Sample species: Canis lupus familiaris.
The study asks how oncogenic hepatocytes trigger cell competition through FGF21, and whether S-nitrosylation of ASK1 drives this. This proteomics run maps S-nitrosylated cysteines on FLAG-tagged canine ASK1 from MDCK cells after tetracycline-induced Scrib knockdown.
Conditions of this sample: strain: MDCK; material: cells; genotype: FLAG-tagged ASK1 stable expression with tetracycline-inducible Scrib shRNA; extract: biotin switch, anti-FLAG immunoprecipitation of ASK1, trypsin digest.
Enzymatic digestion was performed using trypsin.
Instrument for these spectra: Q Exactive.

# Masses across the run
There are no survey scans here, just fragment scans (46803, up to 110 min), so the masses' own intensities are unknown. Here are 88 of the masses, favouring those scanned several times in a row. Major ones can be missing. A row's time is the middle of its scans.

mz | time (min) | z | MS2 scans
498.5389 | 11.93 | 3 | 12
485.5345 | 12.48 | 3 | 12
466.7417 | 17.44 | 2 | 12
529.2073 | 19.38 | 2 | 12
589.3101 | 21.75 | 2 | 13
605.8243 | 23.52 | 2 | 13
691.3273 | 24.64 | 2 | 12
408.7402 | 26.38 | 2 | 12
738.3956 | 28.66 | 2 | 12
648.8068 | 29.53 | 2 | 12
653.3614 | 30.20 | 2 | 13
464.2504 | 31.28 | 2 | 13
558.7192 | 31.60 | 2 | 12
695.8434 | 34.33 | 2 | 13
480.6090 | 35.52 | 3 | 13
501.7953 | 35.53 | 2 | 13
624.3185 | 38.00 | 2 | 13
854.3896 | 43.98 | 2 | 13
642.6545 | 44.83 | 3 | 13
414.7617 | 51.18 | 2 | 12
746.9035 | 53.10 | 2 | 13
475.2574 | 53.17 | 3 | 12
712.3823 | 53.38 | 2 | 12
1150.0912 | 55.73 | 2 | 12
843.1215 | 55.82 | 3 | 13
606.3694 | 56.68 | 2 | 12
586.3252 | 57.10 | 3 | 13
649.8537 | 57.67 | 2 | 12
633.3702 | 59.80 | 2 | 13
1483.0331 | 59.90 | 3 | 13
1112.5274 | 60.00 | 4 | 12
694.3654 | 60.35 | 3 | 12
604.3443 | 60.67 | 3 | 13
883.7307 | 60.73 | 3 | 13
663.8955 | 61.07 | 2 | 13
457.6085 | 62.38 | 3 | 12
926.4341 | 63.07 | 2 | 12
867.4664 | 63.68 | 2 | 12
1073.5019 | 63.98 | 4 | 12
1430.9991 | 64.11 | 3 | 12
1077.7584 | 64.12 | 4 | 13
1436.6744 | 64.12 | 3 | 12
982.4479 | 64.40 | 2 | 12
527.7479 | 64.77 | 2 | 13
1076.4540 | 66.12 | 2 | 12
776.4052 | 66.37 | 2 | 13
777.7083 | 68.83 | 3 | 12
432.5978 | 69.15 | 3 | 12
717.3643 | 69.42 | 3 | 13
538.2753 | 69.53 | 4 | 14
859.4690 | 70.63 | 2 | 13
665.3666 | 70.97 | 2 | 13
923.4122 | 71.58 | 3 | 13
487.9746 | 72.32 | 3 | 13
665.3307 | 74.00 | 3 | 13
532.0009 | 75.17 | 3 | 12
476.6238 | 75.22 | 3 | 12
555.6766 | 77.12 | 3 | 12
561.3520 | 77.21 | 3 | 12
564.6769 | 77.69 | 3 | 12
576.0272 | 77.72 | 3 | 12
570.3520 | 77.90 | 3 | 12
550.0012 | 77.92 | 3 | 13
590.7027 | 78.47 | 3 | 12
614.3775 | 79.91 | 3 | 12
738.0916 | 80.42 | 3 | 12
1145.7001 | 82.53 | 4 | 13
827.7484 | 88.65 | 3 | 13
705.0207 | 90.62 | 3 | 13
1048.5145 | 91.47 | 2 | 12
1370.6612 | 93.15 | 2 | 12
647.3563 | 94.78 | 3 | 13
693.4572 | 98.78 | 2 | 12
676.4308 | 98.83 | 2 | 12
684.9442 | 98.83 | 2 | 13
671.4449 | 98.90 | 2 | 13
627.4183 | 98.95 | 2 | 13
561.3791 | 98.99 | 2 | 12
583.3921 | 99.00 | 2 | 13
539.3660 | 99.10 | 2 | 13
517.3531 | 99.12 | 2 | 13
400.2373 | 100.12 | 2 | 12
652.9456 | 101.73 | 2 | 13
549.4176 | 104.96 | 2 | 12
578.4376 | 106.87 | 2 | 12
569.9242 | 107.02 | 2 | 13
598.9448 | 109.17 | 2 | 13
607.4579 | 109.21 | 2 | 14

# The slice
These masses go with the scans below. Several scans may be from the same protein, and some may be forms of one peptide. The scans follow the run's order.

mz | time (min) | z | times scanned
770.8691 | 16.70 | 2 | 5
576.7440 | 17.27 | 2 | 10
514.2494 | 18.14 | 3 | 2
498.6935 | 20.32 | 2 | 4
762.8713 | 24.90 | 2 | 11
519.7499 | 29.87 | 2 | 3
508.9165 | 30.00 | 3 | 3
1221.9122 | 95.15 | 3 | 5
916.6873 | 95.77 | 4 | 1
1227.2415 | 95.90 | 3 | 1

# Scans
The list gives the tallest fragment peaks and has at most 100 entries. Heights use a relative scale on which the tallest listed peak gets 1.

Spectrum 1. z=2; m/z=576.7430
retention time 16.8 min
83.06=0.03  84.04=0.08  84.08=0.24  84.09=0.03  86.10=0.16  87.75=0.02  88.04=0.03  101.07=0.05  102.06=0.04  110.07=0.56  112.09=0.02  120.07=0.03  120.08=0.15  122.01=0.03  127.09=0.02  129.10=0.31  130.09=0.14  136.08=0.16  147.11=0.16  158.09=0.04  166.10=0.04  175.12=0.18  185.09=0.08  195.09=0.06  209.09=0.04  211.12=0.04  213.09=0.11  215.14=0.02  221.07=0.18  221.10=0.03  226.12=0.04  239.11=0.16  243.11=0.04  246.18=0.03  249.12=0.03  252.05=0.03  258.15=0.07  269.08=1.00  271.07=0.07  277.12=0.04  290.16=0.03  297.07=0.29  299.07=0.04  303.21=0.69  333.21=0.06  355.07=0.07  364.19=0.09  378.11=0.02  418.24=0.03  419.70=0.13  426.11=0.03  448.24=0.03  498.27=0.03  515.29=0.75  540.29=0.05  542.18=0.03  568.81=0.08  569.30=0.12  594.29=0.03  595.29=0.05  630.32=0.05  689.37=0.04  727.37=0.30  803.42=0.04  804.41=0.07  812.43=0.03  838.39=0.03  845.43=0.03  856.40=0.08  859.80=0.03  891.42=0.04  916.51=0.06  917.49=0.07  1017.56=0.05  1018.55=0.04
Putative peptide: C[+45.9877]FEPDPDKR [90%]
Source protein: mitogen-activated protein kinase kinase kinase (MAP3K5, A0A8C0RVK6)
Fragment annotation:
y1: 175.12
y2: 303.21
y3: 418.24
y4: 515.29
y4++: 258.15
y5: 630.32
y6: 727.37
y6++: 364.19
b2: 297.07
b3: 426.11
y1-NH3: 158.09
y4-NH3: 498.27
y7-H2O++: 419.70
a1: 122.01
a2: 269.08
int. PD-CO: 185.09
int. PD: 213.09
int. FE-CO: 249.12
int. FE: 277.12
E-H2O immonium: 84.04
K-NH3 immonium: 84.08
D immonium: 88.04
E immonium: 102.06
R-NH3 immonium: 112.09
F immonium: 120.08

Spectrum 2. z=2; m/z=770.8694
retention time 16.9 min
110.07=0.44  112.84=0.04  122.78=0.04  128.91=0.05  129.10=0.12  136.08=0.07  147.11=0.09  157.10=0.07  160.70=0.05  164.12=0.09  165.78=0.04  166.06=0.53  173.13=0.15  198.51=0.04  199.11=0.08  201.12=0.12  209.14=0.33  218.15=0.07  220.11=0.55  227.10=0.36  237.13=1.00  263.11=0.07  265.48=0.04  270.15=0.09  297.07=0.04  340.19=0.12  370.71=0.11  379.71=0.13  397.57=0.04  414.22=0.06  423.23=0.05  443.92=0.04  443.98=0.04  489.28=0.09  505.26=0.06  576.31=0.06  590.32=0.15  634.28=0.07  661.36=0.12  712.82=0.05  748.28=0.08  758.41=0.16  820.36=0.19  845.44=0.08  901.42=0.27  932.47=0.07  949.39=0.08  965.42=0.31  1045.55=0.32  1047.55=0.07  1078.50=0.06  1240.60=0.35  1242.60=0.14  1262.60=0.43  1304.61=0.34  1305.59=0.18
Putative peptide: VHPEIPESM[Oxidation]SAEAK [90%]
Source protein: mitogen-activated protein kinase kinase kinase (MAP3K5, A0A8C0RVK6)
Fragment annotation:
y1: 147.11
y2: 218.15
y5: 505.26
y9: 965.42
y10: 1078.50
y12: 1304.61
b2: 237.13
b5: 576.31
y1-H2O: 129.10
y2-NH3: 201.12
y6-H2O: 634.28
y12-CH4SO: 1240.60
y13-NH3++: 712.82
b12-H2O: 1305.59
a2: 209.14
int. PEI: 340.19
H immonium: 110.07

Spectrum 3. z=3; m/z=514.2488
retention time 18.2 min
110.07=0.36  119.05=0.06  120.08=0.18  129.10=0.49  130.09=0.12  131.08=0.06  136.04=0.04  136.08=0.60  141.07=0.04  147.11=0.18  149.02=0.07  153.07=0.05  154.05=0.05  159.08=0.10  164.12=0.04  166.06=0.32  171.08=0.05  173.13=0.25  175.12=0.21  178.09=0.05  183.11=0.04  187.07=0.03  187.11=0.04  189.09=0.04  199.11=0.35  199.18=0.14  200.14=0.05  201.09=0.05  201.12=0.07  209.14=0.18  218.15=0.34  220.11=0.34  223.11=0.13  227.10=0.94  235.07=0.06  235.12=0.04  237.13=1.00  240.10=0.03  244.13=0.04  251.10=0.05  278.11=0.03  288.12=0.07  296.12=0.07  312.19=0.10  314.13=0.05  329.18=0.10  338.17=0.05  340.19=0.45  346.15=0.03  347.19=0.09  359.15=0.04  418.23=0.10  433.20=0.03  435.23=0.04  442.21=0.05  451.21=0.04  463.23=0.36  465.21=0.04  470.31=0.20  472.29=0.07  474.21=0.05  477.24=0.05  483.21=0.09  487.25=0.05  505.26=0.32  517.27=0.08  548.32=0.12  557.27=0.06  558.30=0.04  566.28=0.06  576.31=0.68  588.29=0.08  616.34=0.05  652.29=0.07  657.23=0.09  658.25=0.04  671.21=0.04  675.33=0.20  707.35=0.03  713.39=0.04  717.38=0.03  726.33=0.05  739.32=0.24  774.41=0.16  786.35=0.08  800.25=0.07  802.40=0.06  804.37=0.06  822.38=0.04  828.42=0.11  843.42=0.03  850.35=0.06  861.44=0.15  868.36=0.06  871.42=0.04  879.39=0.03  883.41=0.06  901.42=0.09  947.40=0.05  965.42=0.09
The same neutral mass as scan 2, at another charge. Recurring here: scan 2's b2, b5, y1, y2, y5 and y9.
Putative peptide: VHPEIPESM[Oxidation]SAEAK [99%]
Source protein: mitogen-activated protein kinase kinase kinase (MAP3K5, A0A8C0RVK6)
Fragment annotation:
y1: 147.11
y2: 218.15
y3: 347.19
y4: 418.23
y5: 505.26
y6: 652.29
y7: 739.32
y9: 965.42
y9++: 483.21
b2: 237.13
b4: 463.23
b5: 576.31
b7: 802.40
y1-H2O: 129.10
y1-NH3: 130.09
y2-H2O: 200.14
y2-NH3: 201.12
y3-H2O: 329.18
y5-H2O: 487.25
y5-H2O++: 244.13
y6-CH4SO: 588.29
y7-CH4SO: 675.33
y8-CH4SO: 804.37
y8-H2O: 850.35
y9-CH4SO: 901.42
y9-H2O: 947.40
y9-CH4SO++: 451.21
y9-H2O++: 474.21
b5-H2O: 558.30
b8-H2O: 871.42
a2: 209.14
a4: 435.23
a5: 548.32
a7: 774.41
int. SAE: 288.12
int. PES-H2O: 296.12
int. PES: 314.13
int. PEI: 340.19
int. SAEA: 359.15
int. PEIPE: 566.28
H immonium: 110.07

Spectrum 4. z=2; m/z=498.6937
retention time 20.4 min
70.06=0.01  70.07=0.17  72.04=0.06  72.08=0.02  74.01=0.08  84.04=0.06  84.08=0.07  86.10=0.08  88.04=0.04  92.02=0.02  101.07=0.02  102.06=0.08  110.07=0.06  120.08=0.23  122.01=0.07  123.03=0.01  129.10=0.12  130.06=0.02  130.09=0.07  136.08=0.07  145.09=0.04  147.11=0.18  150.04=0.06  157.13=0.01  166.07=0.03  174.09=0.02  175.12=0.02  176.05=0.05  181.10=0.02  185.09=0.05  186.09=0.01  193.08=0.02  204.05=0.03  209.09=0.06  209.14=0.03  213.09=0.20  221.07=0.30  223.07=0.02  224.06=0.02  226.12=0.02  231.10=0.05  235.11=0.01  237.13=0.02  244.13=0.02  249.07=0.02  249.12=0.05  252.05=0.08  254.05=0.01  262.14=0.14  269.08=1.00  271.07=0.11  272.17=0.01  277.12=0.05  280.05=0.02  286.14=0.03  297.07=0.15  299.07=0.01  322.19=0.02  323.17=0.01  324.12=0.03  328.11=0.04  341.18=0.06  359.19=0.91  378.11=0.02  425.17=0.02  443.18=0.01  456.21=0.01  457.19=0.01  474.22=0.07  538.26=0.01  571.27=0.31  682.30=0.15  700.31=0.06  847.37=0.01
Relative to scan 1, this peptide measures about 156.10 Da lighter. Recurring here: scan 1's b2. Shifted by that mass: that scan's y2 to 147.11 (y1 here), y3 to 262.14 (y2 here), y4 to 359.19 (y3 here), y5 to 474.22 (y4 here), y6 to 571.27 (y5 here).
Putative peptide: C[+45.9877]FEPDPDK [90%]
Source protein: mitogen-activated protein kinase kinase kinase (MAP3K5, A0A8C0RVK6)
Fragment annotation:
y1: 147.11
y2: 262.14
y3: 359.19
y4: 474.22
y5: 571.27
y5++: 286.14
y6: 700.31
b2: 297.07
y1-H2O: 129.10
y1-NH3: 130.09
y2-H2O: 244.13
y3-H2O: 341.18
y4-H2O: 456.21
y4-NH3: 457.19
y6-H2O: 682.30
a1: 122.01
a2: 269.08
int. PD-CO: 185.09
int. PD: 213.09
int. FE-CO: 249.12
int. FE: 277.12
int. DPD: 328.11
int. PDPD: 425.17
P immonium: 70.07
E-H2O immonium: 84.04
K-NH3 immonium: 84.08
D immonium: 88.04
E immonium: 102.06
F immonium: 120.08

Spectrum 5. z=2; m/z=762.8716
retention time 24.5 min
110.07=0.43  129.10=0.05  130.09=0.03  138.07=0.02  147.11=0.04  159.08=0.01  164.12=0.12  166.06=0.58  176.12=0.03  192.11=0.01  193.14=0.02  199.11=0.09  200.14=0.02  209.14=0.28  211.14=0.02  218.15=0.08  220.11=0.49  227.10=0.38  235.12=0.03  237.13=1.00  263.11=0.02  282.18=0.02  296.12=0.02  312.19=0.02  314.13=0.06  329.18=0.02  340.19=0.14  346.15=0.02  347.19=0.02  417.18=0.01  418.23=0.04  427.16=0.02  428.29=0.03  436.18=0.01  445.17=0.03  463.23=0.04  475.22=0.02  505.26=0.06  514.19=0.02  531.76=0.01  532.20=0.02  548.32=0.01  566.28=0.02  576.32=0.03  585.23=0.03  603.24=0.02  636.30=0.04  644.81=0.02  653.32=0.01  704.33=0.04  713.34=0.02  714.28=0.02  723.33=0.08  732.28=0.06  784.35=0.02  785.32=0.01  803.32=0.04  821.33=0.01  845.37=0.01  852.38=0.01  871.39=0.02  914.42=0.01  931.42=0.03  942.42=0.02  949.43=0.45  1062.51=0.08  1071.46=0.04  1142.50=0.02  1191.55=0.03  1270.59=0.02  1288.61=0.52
Compared with scan 2, this peptide measures about 16.00 Da lighter. Recurring here: scan 2's b2, b5, y1, y2 and y5. Shifted by that mass: that scan's y9 to 949.43, y10 to 1062.51, y12 to 1288.61.
Putative peptide: VHPEIPESMSAEAK [99%]
Source protein: mitogen-activated protein kinase kinase kinase (MAP3K5, A0A8C0RVK6)
Fragment annotation:
y1: 147.11
y2: 218.15
y3: 347.19
y4: 418.23
y5: 505.26
y6: 636.30
y7: 723.33
y8: 852.38
y9: 949.43
y9++: 475.22
y10: 1062.51
y10++: 531.76
y11: 1191.55
y12: 1288.61
y12++: 644.81
y13++: 713.34
b2: 237.13
b4: 463.23
b5: 576.32
y1-H2O: 129.10
y1-NH3: 130.09
y2-H2O: 200.14
y3-H2O: 329.18
y9-H2O: 931.42
y12-H2O: 1270.59
y13-H2O++: 704.33
a2: 209.14
int. SA: 159.08
int. PE-CO: 199.11
int. IP: 211.14
int. PE: 227.10
int. HP: 235.12
int. PES-H2O: 296.12
int. PES: 314.13
int. PEI: 340.19
int. PESM: 445.17
int. PESMS: 532.20
int. PEIPE: 566.28
int. PESMSA: 603.24
H immonium: 110.07

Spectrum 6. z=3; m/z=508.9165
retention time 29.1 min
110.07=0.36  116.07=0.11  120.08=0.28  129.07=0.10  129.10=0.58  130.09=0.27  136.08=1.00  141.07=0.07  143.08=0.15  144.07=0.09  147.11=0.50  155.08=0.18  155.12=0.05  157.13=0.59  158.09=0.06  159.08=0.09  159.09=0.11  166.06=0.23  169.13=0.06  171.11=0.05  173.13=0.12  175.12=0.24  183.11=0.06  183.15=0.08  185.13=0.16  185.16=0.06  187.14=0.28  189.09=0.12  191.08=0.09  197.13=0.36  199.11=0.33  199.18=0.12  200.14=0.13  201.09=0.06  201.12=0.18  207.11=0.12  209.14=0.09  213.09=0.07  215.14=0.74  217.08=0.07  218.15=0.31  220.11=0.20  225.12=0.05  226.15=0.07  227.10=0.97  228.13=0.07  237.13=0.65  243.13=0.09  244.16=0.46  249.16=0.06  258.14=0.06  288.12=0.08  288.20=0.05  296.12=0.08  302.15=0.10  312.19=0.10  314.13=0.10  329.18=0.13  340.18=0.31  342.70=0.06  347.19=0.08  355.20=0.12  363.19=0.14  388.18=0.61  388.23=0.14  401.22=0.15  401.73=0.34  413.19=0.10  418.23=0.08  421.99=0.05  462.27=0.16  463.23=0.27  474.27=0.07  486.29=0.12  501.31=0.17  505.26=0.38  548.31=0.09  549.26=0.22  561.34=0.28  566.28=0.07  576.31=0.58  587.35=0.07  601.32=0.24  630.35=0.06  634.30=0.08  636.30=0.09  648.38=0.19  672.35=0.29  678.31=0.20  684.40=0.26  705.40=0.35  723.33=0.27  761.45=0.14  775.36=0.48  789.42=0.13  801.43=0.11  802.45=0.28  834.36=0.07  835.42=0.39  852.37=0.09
The same neutral mass as scan 5, at another charge, but 5 min later. The peaks in common include that scan's y1, y2, y3, y4, y5, y6, y7 and y8.
Putative peptide: VHPEIPESMSAEAK [99%]
Source protein: mitogen-activated protein kinase kinase kinase (MAP3K5, A0A8C0RVK6)
Fragment annotation:
y1: 147.11
y2: 218.15
y3: 347.19
y4: 418.23
y5: 505.26
y6: 636.30
y7: 723.33
y8: 852.37
b2: 237.13
b4: 463.23
b5: 576.31
y1-H2O: 129.10
y1-NH3: 130.09
y2-H2O: 200.14
y2-NH3: 201.12
y3-H2O: 329.18
y8-H2O: 834.36
a2: 209.14
a5: 548.31
int. SAE: 288.12
int. PES-H2O: 296.12
int. PES: 314.13
int. PEI: 340.18
int. PEIPE: 566.28
H immonium: 110.07

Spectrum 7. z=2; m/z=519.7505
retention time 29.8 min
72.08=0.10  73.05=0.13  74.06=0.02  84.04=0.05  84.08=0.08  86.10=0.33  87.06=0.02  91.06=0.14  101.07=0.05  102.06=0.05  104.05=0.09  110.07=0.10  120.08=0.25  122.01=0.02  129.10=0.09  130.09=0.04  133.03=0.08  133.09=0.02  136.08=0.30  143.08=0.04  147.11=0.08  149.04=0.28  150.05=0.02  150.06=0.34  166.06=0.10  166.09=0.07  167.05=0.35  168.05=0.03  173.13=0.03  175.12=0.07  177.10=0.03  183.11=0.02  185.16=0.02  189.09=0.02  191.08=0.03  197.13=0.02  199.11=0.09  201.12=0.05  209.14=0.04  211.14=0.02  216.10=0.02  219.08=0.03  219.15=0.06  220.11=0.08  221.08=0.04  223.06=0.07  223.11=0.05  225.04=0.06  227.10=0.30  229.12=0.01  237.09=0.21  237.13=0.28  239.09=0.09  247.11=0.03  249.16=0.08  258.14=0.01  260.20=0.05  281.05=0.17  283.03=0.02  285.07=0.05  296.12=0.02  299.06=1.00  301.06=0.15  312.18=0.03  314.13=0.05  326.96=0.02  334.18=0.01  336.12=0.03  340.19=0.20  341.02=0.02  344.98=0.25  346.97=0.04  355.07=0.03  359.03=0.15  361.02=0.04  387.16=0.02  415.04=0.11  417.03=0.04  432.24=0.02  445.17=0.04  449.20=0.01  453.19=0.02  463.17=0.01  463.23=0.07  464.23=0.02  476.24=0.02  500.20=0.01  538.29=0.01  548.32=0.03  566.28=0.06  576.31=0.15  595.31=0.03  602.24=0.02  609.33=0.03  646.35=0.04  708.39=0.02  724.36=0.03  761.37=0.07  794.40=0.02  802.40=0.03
Against scan 6, this peptide measures about 486.24 Da lighter. Shared peaks include scan 6's b2 and b5. Shifted by that mass: that scan's y6 to 150.06 (y1 here), y7 to 237.09 (y2 here).
Putative peptide: VHPEIPESM [99%]
Source protein: mitogen-activated protein kinase kinase kinase (MAP3K5, A0A8C0RVK6)
Fragment annotation:
y1: 150.06
y2: 237.09
b2: 237.13
b3: 334.18
b5: 576.31
b7: 802.40
y2-H2O: 219.08
y4-H2O: 445.17
a2: 209.14
a5: 548.32
int. PES: 314.13
int. PEI: 340.19
int. PEIPE: 566.28
V immonium: 72.08
E-H2O immonium: 84.04
L/I immonium: 86.10
E immonium: 102.06
M immonium: 104.05
H immonium: 110.07

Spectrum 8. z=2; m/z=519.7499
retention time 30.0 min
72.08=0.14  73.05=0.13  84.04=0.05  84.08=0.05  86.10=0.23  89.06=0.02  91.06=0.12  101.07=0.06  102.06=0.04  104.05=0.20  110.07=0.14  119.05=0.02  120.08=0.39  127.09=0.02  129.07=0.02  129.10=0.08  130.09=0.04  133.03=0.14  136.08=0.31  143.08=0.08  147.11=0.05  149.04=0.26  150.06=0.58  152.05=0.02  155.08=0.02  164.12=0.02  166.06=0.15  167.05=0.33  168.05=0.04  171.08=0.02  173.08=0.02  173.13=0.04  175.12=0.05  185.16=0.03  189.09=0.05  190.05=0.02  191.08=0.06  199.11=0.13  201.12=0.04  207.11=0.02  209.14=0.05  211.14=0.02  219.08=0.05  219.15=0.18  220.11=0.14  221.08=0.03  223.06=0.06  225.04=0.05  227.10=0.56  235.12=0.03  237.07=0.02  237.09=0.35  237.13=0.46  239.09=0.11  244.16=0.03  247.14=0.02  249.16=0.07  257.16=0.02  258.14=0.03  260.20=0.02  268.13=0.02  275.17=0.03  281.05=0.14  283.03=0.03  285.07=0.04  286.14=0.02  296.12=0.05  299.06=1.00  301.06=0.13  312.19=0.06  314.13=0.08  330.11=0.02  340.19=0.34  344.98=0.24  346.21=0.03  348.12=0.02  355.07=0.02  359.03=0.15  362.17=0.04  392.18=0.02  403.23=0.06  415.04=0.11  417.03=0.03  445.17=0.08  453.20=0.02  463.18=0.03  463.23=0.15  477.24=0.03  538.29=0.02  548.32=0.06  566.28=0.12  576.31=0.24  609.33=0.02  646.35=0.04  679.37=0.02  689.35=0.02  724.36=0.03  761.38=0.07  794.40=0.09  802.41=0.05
The same precursor as scan 7 and at about the same time. Shared peaks include that scan's b2, b5, b7, y1 and y2.
Putative peptide: VHPEIPESM [98%]
Source protein: mitogen-activated protein kinase kinase kinase (MAP3K5, A0A8C0RVK6)
Fragment annotation:
y1: 150.06
y2: 237.09
y4: 463.18
b2: 237.13
b4: 463.23
b5: 576.31
b7: 802.41
y2-H2O: 219.08
y3-H2O: 348.12
y4-H2O: 445.17
a2: 209.14
a5: 548.32
int. PES-H2O: 296.12
int. PES: 314.13
int. PEI: 340.19
int. HPEI: 477.24
int. PEIPE: 566.28
V immonium: 72.08
E-H2O immonium: 84.04
L/I immonium: 86.10
E immonium: 102.06
M immonium: 104.05
H immonium: 110.07

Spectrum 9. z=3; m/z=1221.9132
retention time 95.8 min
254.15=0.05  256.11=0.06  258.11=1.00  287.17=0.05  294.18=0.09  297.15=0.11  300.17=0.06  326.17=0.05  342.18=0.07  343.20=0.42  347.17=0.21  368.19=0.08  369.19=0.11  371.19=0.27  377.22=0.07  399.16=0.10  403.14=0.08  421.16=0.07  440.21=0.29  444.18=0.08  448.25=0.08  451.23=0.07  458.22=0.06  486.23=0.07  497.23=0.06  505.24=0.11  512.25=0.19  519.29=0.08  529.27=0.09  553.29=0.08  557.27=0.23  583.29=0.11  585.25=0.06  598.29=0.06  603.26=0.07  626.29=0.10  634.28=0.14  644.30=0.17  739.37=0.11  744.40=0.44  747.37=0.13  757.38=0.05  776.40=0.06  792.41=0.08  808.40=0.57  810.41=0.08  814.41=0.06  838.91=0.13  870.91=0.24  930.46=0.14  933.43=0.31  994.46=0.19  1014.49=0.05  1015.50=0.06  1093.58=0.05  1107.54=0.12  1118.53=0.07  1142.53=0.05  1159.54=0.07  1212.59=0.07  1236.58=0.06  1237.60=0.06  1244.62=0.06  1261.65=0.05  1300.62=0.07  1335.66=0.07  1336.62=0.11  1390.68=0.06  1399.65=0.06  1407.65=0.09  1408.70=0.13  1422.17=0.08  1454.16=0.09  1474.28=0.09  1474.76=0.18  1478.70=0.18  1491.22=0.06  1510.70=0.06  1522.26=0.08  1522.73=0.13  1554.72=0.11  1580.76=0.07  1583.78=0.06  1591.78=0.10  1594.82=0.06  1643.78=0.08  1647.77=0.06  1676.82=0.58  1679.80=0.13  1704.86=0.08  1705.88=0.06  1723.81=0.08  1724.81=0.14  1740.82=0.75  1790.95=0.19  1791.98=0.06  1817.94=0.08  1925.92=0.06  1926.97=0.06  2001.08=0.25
Putative peptide: AADIWSLGC[+45.9877]TIIEM[+15.9949]ATGKPPFYELGEPQAAM[+15.9949]FK [90%]
Source protein: mitogen-activated protein kinase kinase kinase (MAP3K5, A0A8C0RVK6)
Fragment annotation:
y2: 294.18
y4: 512.25
y5: 583.29
y7: 808.40
y9: 994.46
y10: 1107.54
y11: 1236.58
y12: 1399.65
y14: 1643.78
y15: 1740.82
y15++: 870.91
y17: 1925.92
y23++: 1300.62
y26++: 1454.16
y27++: 1510.70
b3: 258.11
b4: 371.19
b5: 557.27
b6: 644.30
b7: 757.38
b8: 814.41
y3-CH4SO: 377.22
y4-CH4SO: 448.25
y5-CH4SO: 519.29
y7-CH4SO: 744.40
y9-CH4SO: 930.46
y15-CH4SO: 1676.82
y15-NH3: 1723.81
y15-CH4SO++: 838.91
y26-CH4SO++: 1422.17
y27-CH4SO++: 1478.70
b6-H2O: 626.29
b7-H2O: 739.37
a4: 343.20
a5: 529.27
int. TGK: 287.17
int. PQA: 297.15
int. PPF: 342.18
int. PQAA: 368.19
int. LGC[+45.9877]T: 421.16
int. PPFY: 505.24
int. PPFYE: 634.28
int. PPFYEL: 747.37
y15-NH3 isotope: 1724.81

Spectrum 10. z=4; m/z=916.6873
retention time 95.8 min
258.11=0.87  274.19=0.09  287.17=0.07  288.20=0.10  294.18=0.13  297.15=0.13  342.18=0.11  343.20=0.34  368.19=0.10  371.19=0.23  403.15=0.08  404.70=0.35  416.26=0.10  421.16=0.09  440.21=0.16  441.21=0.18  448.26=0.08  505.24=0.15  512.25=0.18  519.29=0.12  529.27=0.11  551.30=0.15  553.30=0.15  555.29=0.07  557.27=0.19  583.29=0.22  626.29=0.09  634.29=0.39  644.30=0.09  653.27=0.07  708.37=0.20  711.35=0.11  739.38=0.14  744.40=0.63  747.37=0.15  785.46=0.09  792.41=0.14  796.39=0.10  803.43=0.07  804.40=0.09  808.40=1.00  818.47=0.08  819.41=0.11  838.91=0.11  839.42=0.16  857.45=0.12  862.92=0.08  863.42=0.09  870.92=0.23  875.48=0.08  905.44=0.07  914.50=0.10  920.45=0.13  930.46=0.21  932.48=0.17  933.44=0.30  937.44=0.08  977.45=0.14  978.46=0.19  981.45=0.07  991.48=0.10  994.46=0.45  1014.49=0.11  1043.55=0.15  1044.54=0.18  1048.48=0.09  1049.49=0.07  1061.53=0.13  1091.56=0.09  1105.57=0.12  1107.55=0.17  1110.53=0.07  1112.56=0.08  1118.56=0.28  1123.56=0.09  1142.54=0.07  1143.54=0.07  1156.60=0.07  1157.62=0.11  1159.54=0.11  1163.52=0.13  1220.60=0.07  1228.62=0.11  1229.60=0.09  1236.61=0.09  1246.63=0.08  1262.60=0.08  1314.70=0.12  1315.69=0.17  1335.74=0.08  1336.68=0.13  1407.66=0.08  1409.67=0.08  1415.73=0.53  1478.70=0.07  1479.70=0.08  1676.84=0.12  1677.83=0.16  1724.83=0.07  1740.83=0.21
The same neutral mass as scan 9, at another charge and at about the same time. Recurring here: that scan's y2, y4, y5, y7, y9, y10, y15 and y15++.
Putative peptide: AADIWSLGC[+45.9877]TIIEM[+15.9949]ATGKPPFYELGEPQAAM[+15.9949]FK [90%]
Source protein: mitogen-activated protein kinase kinase kinase (MAP3K5, A0A8C0RVK6)
Fragment annotation:
y2: 294.18
y3: 441.21
y4: 512.25
y5: 583.29
y6: 711.35
y7: 808.40
y7++: 404.70
y8: 937.44
y9: 994.46
y10: 1107.55
y15: 1740.83
y15++: 870.92
b3: 258.11
b4: 371.19
b5: 557.27
b6: 644.30
y4-CH4SO: 448.26
y5-CH4SO: 519.29
y7-CH4SO: 744.40
y9-CH4SO: 930.46
y10-CH4SO: 1043.55
y15-CH4SO++: 838.91
b6-H2O: 626.29
b7-H2O: 739.38
b8-H2O: 796.39
a4: 343.20
a5: 529.27
int. TGK: 287.17
int. PQA: 297.15
int. PPF: 342.18
int. PQAA: 368.19
int. LGC[+45.9877]T: 421.16
int. PPFY: 505.24
int. PPFYE: 634.29
int. PPFYEL: 747.37
y15-CH4SO++ isotope: 839.42
y10-CH4SO isotope: 1044.54

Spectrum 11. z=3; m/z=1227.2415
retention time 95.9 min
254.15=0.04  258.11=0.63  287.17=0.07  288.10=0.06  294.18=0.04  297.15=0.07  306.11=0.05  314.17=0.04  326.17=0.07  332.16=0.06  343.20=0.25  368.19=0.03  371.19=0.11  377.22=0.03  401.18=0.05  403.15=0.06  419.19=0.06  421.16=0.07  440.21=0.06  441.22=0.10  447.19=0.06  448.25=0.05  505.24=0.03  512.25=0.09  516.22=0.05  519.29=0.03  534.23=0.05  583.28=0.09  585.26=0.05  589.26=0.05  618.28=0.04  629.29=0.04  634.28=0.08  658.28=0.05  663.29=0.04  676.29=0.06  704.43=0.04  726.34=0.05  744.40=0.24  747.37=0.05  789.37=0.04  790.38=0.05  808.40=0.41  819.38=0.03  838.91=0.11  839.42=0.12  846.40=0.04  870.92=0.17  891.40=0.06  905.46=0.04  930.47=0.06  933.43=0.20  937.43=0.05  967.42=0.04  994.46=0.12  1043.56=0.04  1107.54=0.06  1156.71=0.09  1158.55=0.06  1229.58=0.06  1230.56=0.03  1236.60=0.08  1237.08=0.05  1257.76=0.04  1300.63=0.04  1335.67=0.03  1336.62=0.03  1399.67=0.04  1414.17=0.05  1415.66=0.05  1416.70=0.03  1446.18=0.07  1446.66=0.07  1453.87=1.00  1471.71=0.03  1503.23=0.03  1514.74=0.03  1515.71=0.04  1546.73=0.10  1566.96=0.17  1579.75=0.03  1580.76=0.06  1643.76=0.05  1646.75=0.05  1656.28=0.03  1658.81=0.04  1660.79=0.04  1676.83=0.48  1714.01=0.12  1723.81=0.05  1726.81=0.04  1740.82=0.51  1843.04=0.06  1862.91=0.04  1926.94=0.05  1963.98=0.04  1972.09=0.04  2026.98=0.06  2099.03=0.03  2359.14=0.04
Putative peptide: AADIW[+31.9898]SLGC[+45.9877]TIIEMATGKPPFYELGEPQAAM[+15.9949]FK [40%]; alternatively something else [60%]
Source protein: mitogen-activated protein kinase kinase kinase (MAP3K5, A0A8C0RVK6), if the peptide is right
Fragment annotation:
y2: 294.18
y3: 441.22
y4: 512.25
y5: 583.28
y7: 808.40
y8: 937.43
y9: 994.46
y10: 1107.54
y11: 1236.60
y12: 1399.67
y13: 1546.73
y14: 1643.76
y15: 1740.82
y15++: 870.92
y18: 2026.98
y26++: 1446.18
b3: 258.11
b4: 371.19
b5: 589.26
b6: 676.29
b7: 789.37
b8: 846.40
y3-CH4SO: 377.22
y4-CH4SO: 448.25
y7-CH4SO: 744.40
y9-CH4SO: 930.47
y15-CH4SO: 1676.83
y15-NH3: 1723.81
y15-CH4SO++: 838.91
y26-CH4SO++: 1414.17
y29-NH3++: 1646.75
b6-H2O: 658.28
a4: 343.20
int. TGK: 287.17
int. PQA: 297.15
int. PQAA: 368.19
int. IW[+31.9898]S-H2O: 401.18
int. IW[+31.9898]S: 419.19
int. LGC[+45.9877]T: 421.16
int. DIW[+31.9898]: 447.19
int. PPFY: 505.24
int. PPFYE: 634.28
int. PPFYEL: 747.37

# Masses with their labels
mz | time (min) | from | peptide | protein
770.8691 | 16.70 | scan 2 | VHPEIPESM[Oxidation]SAEAK | MAP3K5
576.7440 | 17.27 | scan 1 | C[+45.9877]FEPDPDKR | MAP3K5
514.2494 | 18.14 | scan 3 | VHPEIPESM[Oxidation]SAEAK | MAP3K5
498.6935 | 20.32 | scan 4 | C[+45.9877]FEPDPDK | MAP3K5
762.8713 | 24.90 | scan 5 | VHPEIPESMSAEAK | MAP3K5
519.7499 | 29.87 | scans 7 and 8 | VHPEIPESM | MAP3K5
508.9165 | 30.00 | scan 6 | VHPEIPESMSAEAK | MAP3K5
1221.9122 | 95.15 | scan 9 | AADIWSLGC[+45.9877]TIIEM[+15.9949]ATGKPPFYELGEPQAAM[+15.9949]FK | MAP3K5
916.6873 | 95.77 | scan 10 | AADIWSLGC[+45.9877]TIIEM[+15.9949]ATGKPPFYELGEPQAAM[+15.9949]FK | MAP3K5
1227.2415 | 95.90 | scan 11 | AADIW[+31.9898]SLGC[+45.9877]TIIEMATGKPPFYELGEPQAAM[+15.9949]FK (only a guess) | MAP3K5, if the peptide is right

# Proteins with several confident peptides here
- Scans 1, 2, 3, 4, 5, 6, 7, 8, 9 and 10: 5 peptides of mitogen-activated protein kinase kinase kinase (MAP3K5, A0A8C0RVK6). These scans cover residues 853-885, 891-904 and 910-918 of its 1366 residues. Scan 11 may belong here too.